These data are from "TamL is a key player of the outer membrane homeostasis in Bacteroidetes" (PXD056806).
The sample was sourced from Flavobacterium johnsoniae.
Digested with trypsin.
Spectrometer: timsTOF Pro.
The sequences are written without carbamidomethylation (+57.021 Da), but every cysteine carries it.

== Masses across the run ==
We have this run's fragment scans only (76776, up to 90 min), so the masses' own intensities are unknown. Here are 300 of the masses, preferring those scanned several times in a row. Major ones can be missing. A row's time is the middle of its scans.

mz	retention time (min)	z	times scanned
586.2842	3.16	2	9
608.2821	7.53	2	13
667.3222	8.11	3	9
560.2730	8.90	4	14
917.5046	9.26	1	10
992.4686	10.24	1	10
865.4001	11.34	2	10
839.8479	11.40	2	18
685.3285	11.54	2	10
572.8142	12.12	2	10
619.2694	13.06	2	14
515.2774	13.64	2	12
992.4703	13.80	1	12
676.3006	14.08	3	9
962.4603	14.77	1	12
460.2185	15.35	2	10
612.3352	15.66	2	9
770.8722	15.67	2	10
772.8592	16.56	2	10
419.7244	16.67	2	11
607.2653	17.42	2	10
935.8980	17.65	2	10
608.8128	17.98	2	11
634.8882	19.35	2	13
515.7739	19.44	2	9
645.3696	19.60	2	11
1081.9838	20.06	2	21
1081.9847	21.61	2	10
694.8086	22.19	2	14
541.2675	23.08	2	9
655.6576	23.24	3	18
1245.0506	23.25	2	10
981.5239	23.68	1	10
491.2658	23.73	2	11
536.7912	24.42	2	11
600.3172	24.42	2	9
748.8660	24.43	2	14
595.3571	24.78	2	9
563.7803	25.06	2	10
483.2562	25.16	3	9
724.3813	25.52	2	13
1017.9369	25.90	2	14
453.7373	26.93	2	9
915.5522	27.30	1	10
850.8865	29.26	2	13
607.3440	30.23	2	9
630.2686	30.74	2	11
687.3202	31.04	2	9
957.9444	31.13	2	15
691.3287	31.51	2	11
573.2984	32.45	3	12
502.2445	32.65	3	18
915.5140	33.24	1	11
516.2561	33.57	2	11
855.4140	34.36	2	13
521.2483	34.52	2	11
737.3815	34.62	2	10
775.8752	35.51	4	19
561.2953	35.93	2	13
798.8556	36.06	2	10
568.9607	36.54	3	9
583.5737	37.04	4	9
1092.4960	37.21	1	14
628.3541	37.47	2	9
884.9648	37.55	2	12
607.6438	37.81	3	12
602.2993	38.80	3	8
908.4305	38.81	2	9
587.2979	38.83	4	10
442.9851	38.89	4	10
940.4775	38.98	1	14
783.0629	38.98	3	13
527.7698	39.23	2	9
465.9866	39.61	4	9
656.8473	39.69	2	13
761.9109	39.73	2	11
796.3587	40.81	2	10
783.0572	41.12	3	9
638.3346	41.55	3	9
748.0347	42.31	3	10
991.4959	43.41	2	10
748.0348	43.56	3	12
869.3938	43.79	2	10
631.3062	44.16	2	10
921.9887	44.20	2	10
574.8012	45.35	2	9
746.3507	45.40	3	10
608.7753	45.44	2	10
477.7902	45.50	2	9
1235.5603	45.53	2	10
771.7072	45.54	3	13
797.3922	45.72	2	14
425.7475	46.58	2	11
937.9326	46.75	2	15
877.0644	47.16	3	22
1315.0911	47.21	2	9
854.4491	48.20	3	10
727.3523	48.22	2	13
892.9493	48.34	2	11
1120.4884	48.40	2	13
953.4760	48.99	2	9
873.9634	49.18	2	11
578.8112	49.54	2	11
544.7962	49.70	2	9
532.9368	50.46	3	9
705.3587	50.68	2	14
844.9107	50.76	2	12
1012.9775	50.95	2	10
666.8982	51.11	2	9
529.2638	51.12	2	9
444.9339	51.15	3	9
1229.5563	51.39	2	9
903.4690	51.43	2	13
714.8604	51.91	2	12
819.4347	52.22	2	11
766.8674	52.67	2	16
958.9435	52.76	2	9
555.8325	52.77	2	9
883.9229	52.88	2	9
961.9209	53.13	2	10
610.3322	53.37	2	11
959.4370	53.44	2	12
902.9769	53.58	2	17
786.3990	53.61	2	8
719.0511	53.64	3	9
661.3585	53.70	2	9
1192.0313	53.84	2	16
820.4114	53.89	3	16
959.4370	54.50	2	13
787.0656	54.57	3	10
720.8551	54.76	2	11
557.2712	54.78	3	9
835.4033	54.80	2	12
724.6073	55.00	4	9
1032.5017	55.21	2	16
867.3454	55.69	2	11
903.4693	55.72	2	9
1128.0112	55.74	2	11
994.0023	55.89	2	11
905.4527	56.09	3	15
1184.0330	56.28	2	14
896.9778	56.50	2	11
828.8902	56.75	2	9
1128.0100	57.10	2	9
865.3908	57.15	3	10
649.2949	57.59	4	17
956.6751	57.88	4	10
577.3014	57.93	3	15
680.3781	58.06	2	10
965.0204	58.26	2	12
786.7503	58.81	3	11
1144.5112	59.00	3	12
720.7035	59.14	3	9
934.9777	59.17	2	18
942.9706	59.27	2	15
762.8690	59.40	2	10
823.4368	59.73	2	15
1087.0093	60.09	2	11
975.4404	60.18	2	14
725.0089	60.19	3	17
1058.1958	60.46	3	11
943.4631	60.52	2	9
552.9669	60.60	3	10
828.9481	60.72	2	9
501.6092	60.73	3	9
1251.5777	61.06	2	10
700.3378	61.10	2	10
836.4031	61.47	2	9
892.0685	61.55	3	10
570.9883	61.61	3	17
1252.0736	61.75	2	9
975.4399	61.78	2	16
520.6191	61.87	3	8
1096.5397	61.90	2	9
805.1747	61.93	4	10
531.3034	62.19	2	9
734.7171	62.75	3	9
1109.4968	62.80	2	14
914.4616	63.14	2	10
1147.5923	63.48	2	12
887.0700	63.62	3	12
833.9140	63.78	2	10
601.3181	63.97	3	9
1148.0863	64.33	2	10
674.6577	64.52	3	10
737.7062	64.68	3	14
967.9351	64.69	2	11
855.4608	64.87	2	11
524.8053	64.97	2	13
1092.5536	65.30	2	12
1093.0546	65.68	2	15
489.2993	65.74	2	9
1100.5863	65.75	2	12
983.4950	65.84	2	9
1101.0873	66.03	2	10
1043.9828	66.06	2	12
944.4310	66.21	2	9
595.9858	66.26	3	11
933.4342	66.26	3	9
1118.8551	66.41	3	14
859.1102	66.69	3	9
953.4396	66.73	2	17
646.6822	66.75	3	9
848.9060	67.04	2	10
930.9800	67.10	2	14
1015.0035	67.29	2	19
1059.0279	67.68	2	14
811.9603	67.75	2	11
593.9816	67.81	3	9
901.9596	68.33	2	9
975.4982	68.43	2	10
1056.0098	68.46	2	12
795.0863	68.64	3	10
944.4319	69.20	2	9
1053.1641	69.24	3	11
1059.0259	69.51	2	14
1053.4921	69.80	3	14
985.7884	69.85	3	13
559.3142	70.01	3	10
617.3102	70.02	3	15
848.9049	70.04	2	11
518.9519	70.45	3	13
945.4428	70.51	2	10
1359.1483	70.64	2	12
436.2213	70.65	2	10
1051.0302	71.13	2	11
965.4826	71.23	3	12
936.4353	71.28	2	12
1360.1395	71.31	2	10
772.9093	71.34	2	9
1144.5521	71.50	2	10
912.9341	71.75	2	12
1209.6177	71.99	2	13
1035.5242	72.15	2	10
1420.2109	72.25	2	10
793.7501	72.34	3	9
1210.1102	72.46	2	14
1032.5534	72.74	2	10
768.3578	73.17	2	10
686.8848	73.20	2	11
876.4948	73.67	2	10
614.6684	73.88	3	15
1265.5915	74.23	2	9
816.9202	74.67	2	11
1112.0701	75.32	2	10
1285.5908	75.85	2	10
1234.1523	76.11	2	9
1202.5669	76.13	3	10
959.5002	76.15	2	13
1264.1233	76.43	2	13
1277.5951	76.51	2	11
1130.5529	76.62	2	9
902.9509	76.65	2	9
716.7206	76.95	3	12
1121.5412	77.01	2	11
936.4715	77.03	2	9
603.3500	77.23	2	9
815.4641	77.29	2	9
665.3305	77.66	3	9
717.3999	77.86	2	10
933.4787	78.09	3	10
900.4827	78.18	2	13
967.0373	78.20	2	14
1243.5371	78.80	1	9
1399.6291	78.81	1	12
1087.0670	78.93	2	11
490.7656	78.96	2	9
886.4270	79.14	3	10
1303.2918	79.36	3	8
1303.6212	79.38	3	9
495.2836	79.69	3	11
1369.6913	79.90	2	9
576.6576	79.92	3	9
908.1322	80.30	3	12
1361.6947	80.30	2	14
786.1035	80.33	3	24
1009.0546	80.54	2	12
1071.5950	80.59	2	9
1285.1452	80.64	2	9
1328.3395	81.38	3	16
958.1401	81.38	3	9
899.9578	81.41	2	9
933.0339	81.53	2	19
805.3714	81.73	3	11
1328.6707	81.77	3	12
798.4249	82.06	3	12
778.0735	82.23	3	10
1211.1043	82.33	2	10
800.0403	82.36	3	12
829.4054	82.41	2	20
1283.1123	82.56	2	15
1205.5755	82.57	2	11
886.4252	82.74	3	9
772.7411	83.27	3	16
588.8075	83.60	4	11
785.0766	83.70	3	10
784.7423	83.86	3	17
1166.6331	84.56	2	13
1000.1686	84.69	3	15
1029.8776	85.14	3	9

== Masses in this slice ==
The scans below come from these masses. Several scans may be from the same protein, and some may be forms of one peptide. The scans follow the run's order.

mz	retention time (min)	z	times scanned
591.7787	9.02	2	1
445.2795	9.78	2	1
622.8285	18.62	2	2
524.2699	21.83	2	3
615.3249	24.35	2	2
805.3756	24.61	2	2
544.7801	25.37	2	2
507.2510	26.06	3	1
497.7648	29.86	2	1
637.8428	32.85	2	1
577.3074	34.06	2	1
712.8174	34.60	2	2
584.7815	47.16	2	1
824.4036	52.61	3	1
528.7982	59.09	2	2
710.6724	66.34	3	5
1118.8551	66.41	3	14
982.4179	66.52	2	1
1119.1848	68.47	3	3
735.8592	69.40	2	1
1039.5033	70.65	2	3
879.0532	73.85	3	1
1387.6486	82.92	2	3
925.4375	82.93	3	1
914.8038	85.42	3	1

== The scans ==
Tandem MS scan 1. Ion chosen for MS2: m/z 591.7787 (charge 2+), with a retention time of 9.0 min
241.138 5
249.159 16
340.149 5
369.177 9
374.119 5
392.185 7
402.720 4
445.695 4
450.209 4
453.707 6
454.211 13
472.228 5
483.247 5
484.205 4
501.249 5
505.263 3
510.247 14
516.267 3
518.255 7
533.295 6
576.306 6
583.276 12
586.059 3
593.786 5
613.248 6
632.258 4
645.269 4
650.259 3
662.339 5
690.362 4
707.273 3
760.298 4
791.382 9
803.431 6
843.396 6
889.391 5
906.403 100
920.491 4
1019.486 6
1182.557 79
Peptide matches:
1) YLDEEKEEK 0.99
Source protein: Probable queuosine precursor transporter (SAMN05444388_101321, A0A1M6R8Q9)
Peak annotations:
y(4)	533.30
y(5)	662.34
y(6)	791.38
y(7)	906.40
y(7)++	453.71
y(8)	1019.49
y(8)++	510.25
b(3)	392.19
b(5)	650.26
b(7)++	454.21
y(4)-NH3	516.27
y(8)-H2O++	501.25
b(5)-H2O	632.26
b(7)-H2O	889.39
b(7)-NH3++	445.70
a(2)	249.16
precursor-NH3++	583.28
precursor	1182.56
int. DEE	374.12

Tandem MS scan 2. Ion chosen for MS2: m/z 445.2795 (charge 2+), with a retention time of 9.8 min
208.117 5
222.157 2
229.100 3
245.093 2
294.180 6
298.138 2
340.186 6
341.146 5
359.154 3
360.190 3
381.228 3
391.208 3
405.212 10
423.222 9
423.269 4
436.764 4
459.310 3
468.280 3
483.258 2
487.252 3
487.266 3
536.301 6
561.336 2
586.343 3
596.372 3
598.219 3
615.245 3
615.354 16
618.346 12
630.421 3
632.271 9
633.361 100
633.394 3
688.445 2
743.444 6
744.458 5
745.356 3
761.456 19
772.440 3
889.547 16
Peptide matches:
1) KKPIEFK 0.99
Source protein: Peptidyl-prolyl cis-trans isomerase (Fjoh_2191, A5FHU6)
Peak annotations:
y(2)	294.18
y(3)	423.22
y(4)	536.30
y(5)	633.36
y(6)	761.46
y(6)++	381.23
b(5)	596.37
b(6)	743.44
y(3)-H2O	405.21
y(5)-H2O	615.35
precursor-NH3++	436.76
precursor	889.55
int. PIE	340.19
int. KPIE	468.28
int. PIEF	487.25

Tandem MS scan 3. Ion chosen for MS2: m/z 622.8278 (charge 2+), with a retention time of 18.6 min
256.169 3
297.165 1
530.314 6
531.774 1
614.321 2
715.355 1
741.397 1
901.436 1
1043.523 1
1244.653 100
Peptide matches:
1) LAAACLDAQRR 0.60
Source protein: Acyl-CoA dehydrogenase domain protein (Fjoh_4756, A5FAM0), if the peptide is right
Peak annotations:
y(4)	530.31
b(3)	256.17
b(7)	715.36
y(6)-NH3	741.40
y(7)-NH3	901.44
y(9)-NH3	1043.52
precursor-NH3++	614.32
precursor	1244.65

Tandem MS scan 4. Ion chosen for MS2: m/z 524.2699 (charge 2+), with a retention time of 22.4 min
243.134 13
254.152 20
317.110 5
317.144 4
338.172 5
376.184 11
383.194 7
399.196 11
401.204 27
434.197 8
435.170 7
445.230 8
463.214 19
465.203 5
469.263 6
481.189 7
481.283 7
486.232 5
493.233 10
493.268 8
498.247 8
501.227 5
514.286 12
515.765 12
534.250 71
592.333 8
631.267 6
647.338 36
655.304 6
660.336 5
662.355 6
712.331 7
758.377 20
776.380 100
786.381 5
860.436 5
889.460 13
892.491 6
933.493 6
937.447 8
Peptide matches:
1) GTIELASGGDK 0.99
Source protein: Porin (Fjoh_1779, A5FJ03)
Peak annotations:
y(4)	376.18
y(5)	463.21
y(6)	534.25
y(7)	647.34
y(8)	776.38
y(9)	889.46
y(9)++	445.23
b(4)	401.20
b(5)	514.29
y(8)-H2O	758.38
b(3)-H2O	254.15
b(4)-H2O	383.19
precursor-NH3++	515.77
int. IE	243.13
int. SGGD	317.11

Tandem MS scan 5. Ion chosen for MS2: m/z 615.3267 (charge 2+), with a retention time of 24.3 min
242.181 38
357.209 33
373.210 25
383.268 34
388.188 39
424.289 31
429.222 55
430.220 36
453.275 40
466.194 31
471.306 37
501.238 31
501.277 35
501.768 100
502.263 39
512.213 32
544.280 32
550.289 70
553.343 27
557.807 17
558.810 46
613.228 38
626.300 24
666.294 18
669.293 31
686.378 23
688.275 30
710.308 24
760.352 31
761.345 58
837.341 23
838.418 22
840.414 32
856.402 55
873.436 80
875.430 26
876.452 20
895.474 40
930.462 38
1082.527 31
Peptide matches:
1) DLKLTDGNPEK 0.99
Source protein: Short-chain dehydrogenase/reductase SDR (Fjoh_5037, A5F9T3)
Peak annotations:
y(3)	373.21
y(5)	544.28
y(7)	760.35
y(8)	873.44
y(9)++	501.28
y(10)++	557.81
b(3)	357.21
b(6)	686.38
b(8)++	429.22
y(8)-NH3	856.40
b(4)-NH3	453.28
b(5)-H2O	553.34
b(8)-NH3	840.41

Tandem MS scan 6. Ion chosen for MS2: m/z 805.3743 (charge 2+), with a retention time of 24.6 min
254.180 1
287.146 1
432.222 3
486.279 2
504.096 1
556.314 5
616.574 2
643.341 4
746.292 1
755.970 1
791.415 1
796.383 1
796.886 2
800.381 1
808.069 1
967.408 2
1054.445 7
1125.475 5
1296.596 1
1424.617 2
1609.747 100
Peptide matches:
1) GKEGIASFSEGDEQR 0.90
Source protein: Acyl-CoA dehydrogenase domain protein (Fjoh_4756, A5FAM0)
Peak annotations:
y(3)	432.22
y(8)	967.41
y(9)	1054.45
y(10)	1125.48
y(13)	1424.62
b(6)	556.31
b(7)	643.34
precursor-H2O++	796.38
precursor	1609.75
precursor-H2O++ 13C	796.89

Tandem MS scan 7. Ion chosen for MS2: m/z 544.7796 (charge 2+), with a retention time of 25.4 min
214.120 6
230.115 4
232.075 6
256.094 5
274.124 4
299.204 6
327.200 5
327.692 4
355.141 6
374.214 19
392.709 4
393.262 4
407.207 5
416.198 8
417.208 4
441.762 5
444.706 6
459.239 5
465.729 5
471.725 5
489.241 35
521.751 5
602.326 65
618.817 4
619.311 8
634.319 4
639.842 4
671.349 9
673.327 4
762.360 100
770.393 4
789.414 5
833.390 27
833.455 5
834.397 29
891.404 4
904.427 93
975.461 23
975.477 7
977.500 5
Peptide matches:
1) LAAACLDAQR 0.99
Source protein: Acyl-CoA dehydrogenase domain protein (Fjoh_4756, A5FAM0)
Peak annotations:
y(3)	374.21
y(4)	489.24
y(5)	602.33
y(6)	762.36
y(7)	833.39
y(7)++	417.21
y(8)	904.43
y(9)	975.46
b(4)	327.20
int. AAA	214.12
int. AC	232.08
int. AACL	416.20
y(7) 13C	834.40

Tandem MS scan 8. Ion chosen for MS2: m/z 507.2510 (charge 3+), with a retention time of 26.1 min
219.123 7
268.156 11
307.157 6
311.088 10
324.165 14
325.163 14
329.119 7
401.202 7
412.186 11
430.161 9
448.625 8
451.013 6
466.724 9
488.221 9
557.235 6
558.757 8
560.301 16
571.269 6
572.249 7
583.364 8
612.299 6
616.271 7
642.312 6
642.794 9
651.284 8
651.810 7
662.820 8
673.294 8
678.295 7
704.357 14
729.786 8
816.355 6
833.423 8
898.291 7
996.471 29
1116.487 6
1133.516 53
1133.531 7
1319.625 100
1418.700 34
Peptide matches:
1) TVSVHYEGSLENGK 0.90
Source protein: Peptidyl-prolyl cis-trans isomerase (Fjoh_2191, A5FHU6)
Peak annotations:
y(5)	560.30
y(7)	704.36
y(9)	996.47
y(10)	1133.52
y(12)	1319.63
y(13)	1418.70
y(10)-NH3	1116.49
y(10)-NH3++	558.76
y(12)-NH3++	651.81
int. SVH	324.17

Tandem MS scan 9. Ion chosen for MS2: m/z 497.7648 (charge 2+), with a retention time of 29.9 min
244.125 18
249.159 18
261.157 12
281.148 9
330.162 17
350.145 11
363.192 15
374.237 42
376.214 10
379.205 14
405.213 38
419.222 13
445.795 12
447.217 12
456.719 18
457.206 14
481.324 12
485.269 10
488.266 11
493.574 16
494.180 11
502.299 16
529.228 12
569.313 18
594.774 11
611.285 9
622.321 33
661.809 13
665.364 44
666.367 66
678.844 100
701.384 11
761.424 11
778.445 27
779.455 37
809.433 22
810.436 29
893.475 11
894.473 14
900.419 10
Peptide matches:
1) TDLYQINK 0.99
Source protein: Predicted amidohydrolase (SAMN05444388_10864, A0A1M5R9G8)
Peak annotations:
y(2)	261.16
y(3)	374.24
y(4)	502.30
y(5)	665.36
y(6)	778.45
y(7)	893.48
b(3)	330.16
y(2)-NH3	244.13
y(4)-NH3	485.27
y(6)-NH3	761.42
int. LYQ	405.21

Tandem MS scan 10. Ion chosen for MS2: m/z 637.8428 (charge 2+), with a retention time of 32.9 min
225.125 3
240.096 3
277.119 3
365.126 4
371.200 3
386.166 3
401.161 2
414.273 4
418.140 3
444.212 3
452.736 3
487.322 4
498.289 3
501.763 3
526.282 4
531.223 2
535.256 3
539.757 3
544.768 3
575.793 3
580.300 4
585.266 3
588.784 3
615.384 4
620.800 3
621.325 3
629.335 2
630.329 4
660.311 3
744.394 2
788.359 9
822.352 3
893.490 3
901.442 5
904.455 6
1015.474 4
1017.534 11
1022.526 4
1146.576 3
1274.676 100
Peptide matches:
1) KELCEQLNLK 0.99
Source protein: Predicted amidohydrolase (SAMN05444388_10864, A0A1M5R9G8)
Peak annotations:
y(4)	487.32
y(5)	615.38
y(7)	904.46
y(7)++	452.74
y(8)	1017.53
y(9)	1146.58
b(5)	660.31
b(6)	788.36
b(7)	901.44
b(8)	1015.47
y(7)-NH3++	444.21
b(6)-NH3++	386.17
precursor-NH3++	629.34
precursor	1274.68
int. CEQ	418.14
int. LCEQ	531.22

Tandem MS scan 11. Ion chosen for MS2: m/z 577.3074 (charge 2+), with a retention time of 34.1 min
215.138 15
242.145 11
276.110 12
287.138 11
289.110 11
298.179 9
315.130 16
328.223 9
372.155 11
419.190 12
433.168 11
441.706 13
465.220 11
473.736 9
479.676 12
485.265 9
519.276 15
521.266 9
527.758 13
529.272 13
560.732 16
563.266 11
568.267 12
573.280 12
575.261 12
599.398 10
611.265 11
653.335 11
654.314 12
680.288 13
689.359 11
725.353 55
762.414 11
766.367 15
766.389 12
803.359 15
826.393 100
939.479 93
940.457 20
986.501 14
Peptide matches:
1) TILTADQYTK 0.90
Source protein: DUF4890 domain-containing protein (BKM63_10685, A0A1J7CKL0)
Peak annotations:
y(5)	654.31
y(6)	725.35
y(7)	826.39
y(8)	939.48
b(2)	215.14
b(3)	328.22
y(4)-H2O	521.27
int. ADQ	315.13

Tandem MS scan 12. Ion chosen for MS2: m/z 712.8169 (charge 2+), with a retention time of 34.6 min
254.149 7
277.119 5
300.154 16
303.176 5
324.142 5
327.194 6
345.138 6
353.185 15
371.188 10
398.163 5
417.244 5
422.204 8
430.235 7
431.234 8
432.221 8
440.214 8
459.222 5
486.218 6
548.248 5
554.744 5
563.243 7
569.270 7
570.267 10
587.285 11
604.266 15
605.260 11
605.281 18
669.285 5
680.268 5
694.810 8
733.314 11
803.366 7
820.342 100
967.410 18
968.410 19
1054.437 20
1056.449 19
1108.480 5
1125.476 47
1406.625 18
Relative to scan 6, this peptide measures about 185.11 Da lighter. Recurring here: that scan's y(3), y(8), y(9) and y(10).
Peptide matches:
1) EGIASFSEGDEQR 0.99
Source protein: Acyl-CoA dehydrogenase domain protein (Fjoh_4756, A5FAM0)
Peak annotations:
y(2)	303.18
y(3)	432.22
y(5)	604.27
y(6)	733.31
y(7)	820.34
y(8)	967.41
y(9)	1054.44
y(10)	1125.48
y(10)++	563.24
b(3)	300.15
b(4)	371.19
b(4)-H2O	353.19
b(5)-H2O	440.21
b(6)-H2O	587.29
y(8) 13C	968.41

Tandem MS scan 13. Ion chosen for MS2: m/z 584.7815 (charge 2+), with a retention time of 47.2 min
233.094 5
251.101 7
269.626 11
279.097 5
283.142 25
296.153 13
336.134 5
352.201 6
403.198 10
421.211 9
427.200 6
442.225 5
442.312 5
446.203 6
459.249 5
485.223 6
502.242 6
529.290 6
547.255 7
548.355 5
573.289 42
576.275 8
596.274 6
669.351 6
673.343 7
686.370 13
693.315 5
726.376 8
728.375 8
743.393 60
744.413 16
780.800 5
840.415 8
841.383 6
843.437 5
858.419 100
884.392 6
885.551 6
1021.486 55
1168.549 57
Peptide matches:
1) FYDGLNFHR 0.99
Source protein: Peptidyl-prolyl cis-trans isomerase (Fjoh_2191, A5FHU6)
Peak annotations:
y(3)	459.25
y(4)	573.29
y(5)	686.37
y(6)	743.39
y(7)	858.42
y(8)	1021.49
b(5)	596.27
y(3)-NH3	442.23
y(5)-NH3	669.35
y(6)-NH3	726.38
y(7)-H2O	840.42
y(7)-NH3	841.38
y(8)-H2O++	502.24
a(2)	283.14
precursor-NH3++	576.28
precursor	1168.55
int. YD-CO	251.10
int. YD	279.10

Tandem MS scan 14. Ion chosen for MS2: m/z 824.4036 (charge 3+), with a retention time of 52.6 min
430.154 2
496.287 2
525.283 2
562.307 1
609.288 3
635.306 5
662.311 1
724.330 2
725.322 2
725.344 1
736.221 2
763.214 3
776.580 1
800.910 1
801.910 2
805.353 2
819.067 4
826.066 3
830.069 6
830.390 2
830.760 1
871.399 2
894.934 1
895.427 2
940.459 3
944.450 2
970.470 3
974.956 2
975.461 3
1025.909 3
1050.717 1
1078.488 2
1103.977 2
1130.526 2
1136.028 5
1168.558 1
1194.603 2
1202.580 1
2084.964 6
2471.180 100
Peptide matches:
1) TVSVHYEGSLENGKVFDSSYPR 0.90
Source protein: Peptidyl-prolyl cis-trans isomerase (Fjoh_2191, A5FHU6)
Peak annotations:
y(5)	609.29
y(6)	724.33
y(7)	871.40
y(8)	970.47
y(11)++	635.31
y(18)	2084.96
y(20)++	1136.03
b(11)	1202.58
b(15)++	800.91
b(18)++	975.46
precursor	2471.18

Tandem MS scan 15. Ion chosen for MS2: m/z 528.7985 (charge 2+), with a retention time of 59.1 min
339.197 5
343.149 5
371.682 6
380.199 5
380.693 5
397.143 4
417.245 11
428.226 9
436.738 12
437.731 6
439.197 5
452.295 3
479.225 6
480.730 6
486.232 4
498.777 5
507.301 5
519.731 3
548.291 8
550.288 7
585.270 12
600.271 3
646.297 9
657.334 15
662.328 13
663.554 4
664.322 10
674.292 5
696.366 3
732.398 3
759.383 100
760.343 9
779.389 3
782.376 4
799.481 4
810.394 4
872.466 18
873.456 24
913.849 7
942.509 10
Peptide matches:
1) AIIPNMIER 0.99
Source protein: Short-chain dehydrogenase/reductase SDR (Fjoh_5037, A5F9T3)
Peak annotations:
y(3)	417.25
y(4)	548.29
y(5)	662.33
y(6)	759.38
y(6)++	380.20
y(7)	872.47
y(7)++	436.74
y(6)-NH3++	371.68
y(7)-NH3++	428.23
int. PNMIE	585.27

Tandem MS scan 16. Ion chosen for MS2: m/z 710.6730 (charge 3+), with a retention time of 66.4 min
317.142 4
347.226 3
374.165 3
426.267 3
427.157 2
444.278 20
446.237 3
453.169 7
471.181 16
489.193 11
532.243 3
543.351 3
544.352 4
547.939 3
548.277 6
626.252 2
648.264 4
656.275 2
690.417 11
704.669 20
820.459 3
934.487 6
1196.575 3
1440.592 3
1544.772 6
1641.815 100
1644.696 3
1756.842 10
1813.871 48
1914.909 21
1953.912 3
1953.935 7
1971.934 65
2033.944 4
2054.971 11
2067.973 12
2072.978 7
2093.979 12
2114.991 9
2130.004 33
Peptide matches:
1) GTGTGDPGYKFDDEFVPSLK 0.99
Source protein: Peptidyl-prolyl cis-trans isomerase (Fjoh_2191, A5FHU6)
Peak annotations:
y(3)	347.23
y(4)	444.28
y(5)	543.35
y(6)	690.42
y(8)	934.49
y(10)	1196.58
y(13)	1544.77
y(14)	1641.82
y(15)	1756.84
y(16)	1813.87
y(17)	1914.91
y(18)	1971.93
y(19)	2072.98
b(4)	317.14
b(5)	374.17
b(6)	489.19
b(13)++	656.28
b(14)	1440.59
y(4)-H2O	426.27
y(18)-H2O	1953.91
y(19)-H2O	2054.97
b(6)-H2O	471.18
b(11)-H2O++	532.24
precursor-H2O+++	704.67
precursor	2130.00
int. PGYK	446.24

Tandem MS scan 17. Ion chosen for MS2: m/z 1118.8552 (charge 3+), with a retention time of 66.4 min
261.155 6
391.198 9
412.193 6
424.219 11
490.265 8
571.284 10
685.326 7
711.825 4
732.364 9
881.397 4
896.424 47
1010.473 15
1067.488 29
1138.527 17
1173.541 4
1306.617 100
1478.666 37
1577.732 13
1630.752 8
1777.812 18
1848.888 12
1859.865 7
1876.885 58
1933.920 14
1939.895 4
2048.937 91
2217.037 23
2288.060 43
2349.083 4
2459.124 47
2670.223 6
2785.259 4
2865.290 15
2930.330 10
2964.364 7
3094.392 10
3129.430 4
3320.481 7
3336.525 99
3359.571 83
Peptide matches:
1) LNYVNQNYKDYSQFVGDPAAGNPNNFYGGK 0.99
Source protein: Porin (Fjoh_1779, A5FJ03)
Peak annotations:
y(3)	261.16
y(4)	424.22
y(5)	571.28
y(6)	685.33
y(8)	896.42
y(9)	1010.47
y(10)	1067.49
y(11)	1138.53
y(13)	1306.62
y(15)	1478.67
y(16)	1577.73
y(19)	1939.90
y(22)++	1173.54
y(26)	2865.29
y(27)	2964.36
b(3)	391.20
b(4)	490.27
b(6)	732.36
b(13)	1630.75
b(14)	1777.81
b(15)	1876.89
b(16)	1933.92
b(17)	2048.94
b(19)	2217.04
b(20)	2288.06
b(22)	2459.12
b(24)	2670.22
b(27)	3094.39
b(15)-NH3	1859.87
a(15)	1848.89

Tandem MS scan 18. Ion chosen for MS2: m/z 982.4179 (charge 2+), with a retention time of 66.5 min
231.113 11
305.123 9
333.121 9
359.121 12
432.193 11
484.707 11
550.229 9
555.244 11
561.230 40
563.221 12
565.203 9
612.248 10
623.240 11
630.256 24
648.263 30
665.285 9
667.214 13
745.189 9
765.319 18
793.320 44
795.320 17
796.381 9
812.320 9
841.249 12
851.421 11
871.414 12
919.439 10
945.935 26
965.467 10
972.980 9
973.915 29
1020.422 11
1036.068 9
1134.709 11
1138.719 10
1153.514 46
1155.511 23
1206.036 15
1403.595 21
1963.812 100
Peptide matches:
1) NSMVESYPEMANSYWR 0.90
Source protein: Predicted amidohydrolase (SAMN05444388_10864, A0A1M5R9G8)
Peak annotations:
y(6)	796.38
y(9)	1153.51
y(11)	1403.60
b(3)	333.12
b(4)	432.19
b(5)	561.23
b(6)	648.26
b(6)-H2O	630.26
b(7)-H2O	793.32
a(3)	305.12
precursor-NH3++	973.92
precursor	1963.81

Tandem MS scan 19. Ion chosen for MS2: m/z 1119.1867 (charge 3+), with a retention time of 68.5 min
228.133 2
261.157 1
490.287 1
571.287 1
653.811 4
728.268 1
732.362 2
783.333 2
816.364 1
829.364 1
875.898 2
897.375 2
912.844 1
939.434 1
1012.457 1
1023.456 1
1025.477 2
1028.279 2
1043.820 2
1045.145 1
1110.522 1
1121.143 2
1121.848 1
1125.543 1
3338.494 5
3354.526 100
Peptide matches:
1) LNYVNQN[+0.9840]YKDYSQFVGDPAAGNPNNFYGGK 0.30
2) LNYVNQNYKDYSQ[+0.9840]FVGDPAAGNPNNFYGGK 0.15
The fragments leave the site open.
Source protein: Porin (Fjoh_1779, A5FJ03), if the peptide is right
Peak annotations, assuming the first:
y(3)	261.16
y(5)	571.29
y(13)++	653.81
b(2)	228.13
b(6)	732.36
b(13)++	816.36
b(15)++	939.43
b(17)++	1025.48

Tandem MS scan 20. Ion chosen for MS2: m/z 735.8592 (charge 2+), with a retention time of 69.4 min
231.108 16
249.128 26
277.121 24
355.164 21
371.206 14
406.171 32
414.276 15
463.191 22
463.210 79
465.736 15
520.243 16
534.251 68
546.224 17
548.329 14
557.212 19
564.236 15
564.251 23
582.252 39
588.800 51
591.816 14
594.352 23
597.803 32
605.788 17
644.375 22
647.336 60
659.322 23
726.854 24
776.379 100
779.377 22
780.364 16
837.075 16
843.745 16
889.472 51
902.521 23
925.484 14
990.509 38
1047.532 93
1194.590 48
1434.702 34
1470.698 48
Compared with scan 4, the neutral mass is about 423.18 Da heavier. Shared peaks include that scan's y(5), y(6), y(7), y(8) and y(9).
Peptide matches:
1) EFFGTIELASGGDK 0.99
Source protein: Porin (Fjoh_1779, A5FJ03)
Peak annotations:
y(5)	463.21
y(6)	534.25
y(7)	647.34
y(8)	776.38
y(9)	889.47
y(10)	990.51
y(11)	1047.53
y(12)	1194.59
y(12)++	597.80
b(2)	277.12
b(5)	582.25
y(12)-H2O++	588.80
b(3)-H2O	406.17
b(4)-H2O	463.19
b(5)-H2O	564.25
a(2)	249.13
precursor-H2O++	726.85

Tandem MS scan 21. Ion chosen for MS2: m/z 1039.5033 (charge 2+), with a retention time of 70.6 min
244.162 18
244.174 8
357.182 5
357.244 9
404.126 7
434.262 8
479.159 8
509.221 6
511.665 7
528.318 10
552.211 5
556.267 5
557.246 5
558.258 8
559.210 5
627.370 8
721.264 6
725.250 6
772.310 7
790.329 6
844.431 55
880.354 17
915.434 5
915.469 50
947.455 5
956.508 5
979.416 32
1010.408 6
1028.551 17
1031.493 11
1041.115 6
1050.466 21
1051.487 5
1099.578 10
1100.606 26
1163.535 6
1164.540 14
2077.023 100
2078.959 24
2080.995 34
Peptide matches:
1) AIENECYVAIAGCVGNLPK 0.99
Source protein: Predicted amidohydrolase (SAMN05444388_10864, A0A1M5R9G8)
Peak annotations:
y(2)	244.16
y(3)	357.24
y(5)	528.32
y(6)	627.37
y(8)	844.43
y(9)	915.47
y(10)	1028.55
y(11)	1099.58
y(17)++	947.46
b(5)	557.25
b(7)	880.35
b(8)	979.42
b(9)	1050.47
b(10)	1163.54
int. ECYV	552.21

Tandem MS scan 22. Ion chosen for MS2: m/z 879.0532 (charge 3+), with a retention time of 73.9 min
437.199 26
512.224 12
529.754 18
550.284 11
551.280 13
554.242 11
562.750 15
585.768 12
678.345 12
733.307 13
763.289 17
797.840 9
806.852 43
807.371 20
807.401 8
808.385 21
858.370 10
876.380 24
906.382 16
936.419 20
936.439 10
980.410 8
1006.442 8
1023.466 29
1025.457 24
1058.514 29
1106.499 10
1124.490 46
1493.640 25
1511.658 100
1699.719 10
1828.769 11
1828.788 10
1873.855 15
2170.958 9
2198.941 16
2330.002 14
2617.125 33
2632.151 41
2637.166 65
Peptide matches:
1) ETKCEDIFTPEDFSEEQLMMR 0.99
Source protein: Acyl-CoA dehydrogenase domain protein (Fjoh_4756, A5FAM0)
Peak annotations:
y(3)	437.20
y(4)	550.28
y(5)	678.35
y(6)	807.37
y(7)	936.42
y(9)++	585.77
y(12)	1511.66
b(6)	763.29
b(7)	876.38
b(8)	1023.47
b(8)++	512.22
b(9)	1124.49
b(9)++	562.75
b(12)++	733.31
b(13)++	806.85
b(14)	1699.72
b(15)	1828.77
b(18)	2198.94
b(19)	2330.00
y(8)-NH3	1006.44
y(12)-H2O	1493.64
b(7)-H2O	858.37
b(9)-H2O	1106.50
b(9)-NH3++	554.24
b(13)-H2O++	797.84
b(15)-NH3++	906.38
a(18)	2170.96

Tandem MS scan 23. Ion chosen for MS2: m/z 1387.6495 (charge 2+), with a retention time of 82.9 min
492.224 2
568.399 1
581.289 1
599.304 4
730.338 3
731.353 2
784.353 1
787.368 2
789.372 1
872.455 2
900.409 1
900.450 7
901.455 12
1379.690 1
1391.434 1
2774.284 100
Peptide matches:
1) VQEELMGIPSFDTPDFSELFSEEK 0.60
Source protein: Acyl-CoA dehydrogenase domain protein (Fjoh_4756, A5FAM0), if the peptide is right
Peak annotations:
y(4)	492.22
b(5)	599.30
b(6)	730.34
b(7)	787.37
b(8)	900.45
b(5)-H2O	581.29
a(8)	872.46
precursor	2774.28

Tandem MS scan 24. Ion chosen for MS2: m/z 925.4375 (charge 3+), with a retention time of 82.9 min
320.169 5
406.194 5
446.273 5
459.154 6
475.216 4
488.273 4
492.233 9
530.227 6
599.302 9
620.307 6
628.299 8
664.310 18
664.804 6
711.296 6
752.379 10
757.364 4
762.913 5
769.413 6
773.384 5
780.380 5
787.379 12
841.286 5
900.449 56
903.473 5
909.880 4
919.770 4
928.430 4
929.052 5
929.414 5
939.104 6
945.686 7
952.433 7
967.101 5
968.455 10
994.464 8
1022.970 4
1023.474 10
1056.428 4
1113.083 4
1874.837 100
Peptide matches:
1) VQEELMGIPSFDTPDFSELFSEEK 0.90
Source protein: Acyl-CoA dehydrogenase domain protein (Fjoh_4756, A5FAM0)
Peak annotations:
y(4)	492.23
y(6)	752.38
y(8)	968.46
y(11)++	664.31
y(16)	1874.84
y(17)++	994.46
y(18)++	1022.97
b(5)	599.30
b(7)	787.38
b(8)	900.45
y(16)-NH3++	929.41
precursor-NH3+++	919.77
y(18)++ 13C	1023.47

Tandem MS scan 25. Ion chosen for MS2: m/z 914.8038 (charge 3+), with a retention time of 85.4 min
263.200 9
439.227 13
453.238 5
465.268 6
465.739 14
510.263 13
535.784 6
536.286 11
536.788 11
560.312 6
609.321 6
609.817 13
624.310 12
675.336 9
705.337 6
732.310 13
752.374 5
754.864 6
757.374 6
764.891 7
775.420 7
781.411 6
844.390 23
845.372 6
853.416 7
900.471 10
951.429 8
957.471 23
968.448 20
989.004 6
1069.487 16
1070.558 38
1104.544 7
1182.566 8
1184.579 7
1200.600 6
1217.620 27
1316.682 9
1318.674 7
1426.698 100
Peptide matches:
1) LLADEGMNILFVPFLTDTQNAYTR 0.99
Source protein: Predicted amidohydrolase (SAMN05444388_10864, A0A1M5R9G8)
Peak annotations:
y(3)	439.23
y(4)	510.26
y(5)	624.31
y(6)	752.37
y(7)	853.42
y(8)	968.45
y(9)	1069.49
y(10)	1182.57
y(12)	1426.70
b(8)	844.39
b(9)	957.47
b(10)	1070.56
b(11)	1217.62
b(12)	1316.68
y(8)-NH3	951.43
y(12)-NH3++	705.34
y(13)-NH3++	754.86
b(11)-NH3	1200.60
int. PFLTDT	675.34

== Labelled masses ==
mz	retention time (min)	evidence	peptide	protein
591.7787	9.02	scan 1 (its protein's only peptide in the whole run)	YLDEEKEEK	Probable queuosine precursor transporter (A0A1M6R8Q9) (rests on one peptide)
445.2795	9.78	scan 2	KKPIEFK	Peptidyl-prolyl cis-trans isomerase (A5FHU6)
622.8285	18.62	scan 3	LAAACLDAQRR (uncertain)	Acyl-CoA dehydrogenase domain protein (A5FAM0), if the peptide is right
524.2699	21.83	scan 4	GTIELASGGDK	Porin (A5FJ03)
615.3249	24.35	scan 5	DLKLTDGNPEK	Short-chain dehydrogenase/reductase SDR (A5F9T3)
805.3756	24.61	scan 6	GKEGIASFSEGDEQR	Acyl-CoA dehydrogenase domain protein (A5FAM0)
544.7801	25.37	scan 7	LAAACLDAQR	Acyl-CoA dehydrogenase domain protein (A5FAM0)
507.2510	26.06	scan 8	TVSVHYEGSLENGK	Peptidyl-prolyl cis-trans isomerase (A5FHU6)
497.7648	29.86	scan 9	TDLYQINK	Predicted amidohydrolase (A0A1M5R9G8)
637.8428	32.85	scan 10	KELCEQLNLK	Predicted amidohydrolase (A0A1M5R9G8)
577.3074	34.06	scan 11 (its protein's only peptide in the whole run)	TILTADQYTK	DUF4890 domain-containing protein (A0A1J7CKL0) (rests on one peptide)
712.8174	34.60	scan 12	EGIASFSEGDEQR	Acyl-CoA dehydrogenase domain protein (A5FAM0)
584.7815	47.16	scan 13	FYDGLNFHR	Peptidyl-prolyl cis-trans isomerase (A5FHU6)
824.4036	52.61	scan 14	TVSVHYEGSLENGKVFDSSYPR	Peptidyl-prolyl cis-trans isomerase (A5FHU6)
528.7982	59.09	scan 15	AIIPNMIER	Short-chain dehydrogenase/reductase SDR (A5F9T3)
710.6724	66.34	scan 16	GTGTGDPGYKFDDEFVPSLK	Peptidyl-prolyl cis-trans isomerase (A5FHU6)
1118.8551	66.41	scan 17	LNYVNQNYKDYSQFVGDPAAGNPNNFYGGK	Porin (A5FJ03)
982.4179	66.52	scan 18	NSMVESYPEMANSYWR	Predicted amidohydrolase (A0A1M5R9G8)
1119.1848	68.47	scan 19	LNYVNQN[+0.9840]YKDYSQFVGDPAAGNPNNFYGGK (only a guess)	Porin (A5FJ03), if the peptide is right
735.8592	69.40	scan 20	EFFGTIELASGGDK	Porin (A5FJ03)
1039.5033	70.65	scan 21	AIENECYVAIAGCVGNLPK	Predicted amidohydrolase (A0A1M5R9G8)
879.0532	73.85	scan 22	ETKCEDIFTPEDFSEEQLMMR	Acyl-CoA dehydrogenase domain protein (A5FAM0)
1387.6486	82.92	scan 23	VQEELMGIPSFDTPDFSELFSEEK (uncertain)	Acyl-CoA dehydrogenase domain protein (A5FAM0), if the peptide is right
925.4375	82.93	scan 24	VQEELMGIPSFDTPDFSELFSEEK	Acyl-CoA dehydrogenase domain protein (A5FAM0)
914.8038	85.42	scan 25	LLADEGMNILFVPFLTDTQNAYTR	Predicted amidohydrolase (A0A1M5R9G8)

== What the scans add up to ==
- Scans 2, 8, 13, 14 and 16: 5 peptides of Peptidyl-prolyl cis-trans isomerase (Fjoh_2191, A5FHU6). These scans cover residues 51-59, 73-92 and 224-252 of its 310 residues.
- Scans 4, 17 and 20: 3 peptides of Porin (Fjoh_1779, A5FJ03). These scans cover residues 361-374 and 442-471 of its 483 residues. Scan 19 may belong here too.
- Scans 5 and 15: 2 peptides of Short-chain dehydrogenase/reductase SDR (Fjoh_5037, A5F9T3). These scans cover residues 124-132 and 195-205 of its 238 residues.
- Scans 6, 7, 12, 22 and 24: 5 peptides of Acyl-CoA dehydrogenase domain protein (Fjoh_4756, A5FAM0). These scans cover residues 19-39, 273-282, 441-464 and 550-564 of its 601 residues. Scans 3 and 23 may belong here too.
- Scans 9, 10, 18, 21 and 25: 5 peptides of Predicted amidohydrolase (SAMN05444388_10864, A0A1M5R9G8). These scans cover residues 37-52, 140-149, 399-422, 431-449 and 513-520 of its 522 residues.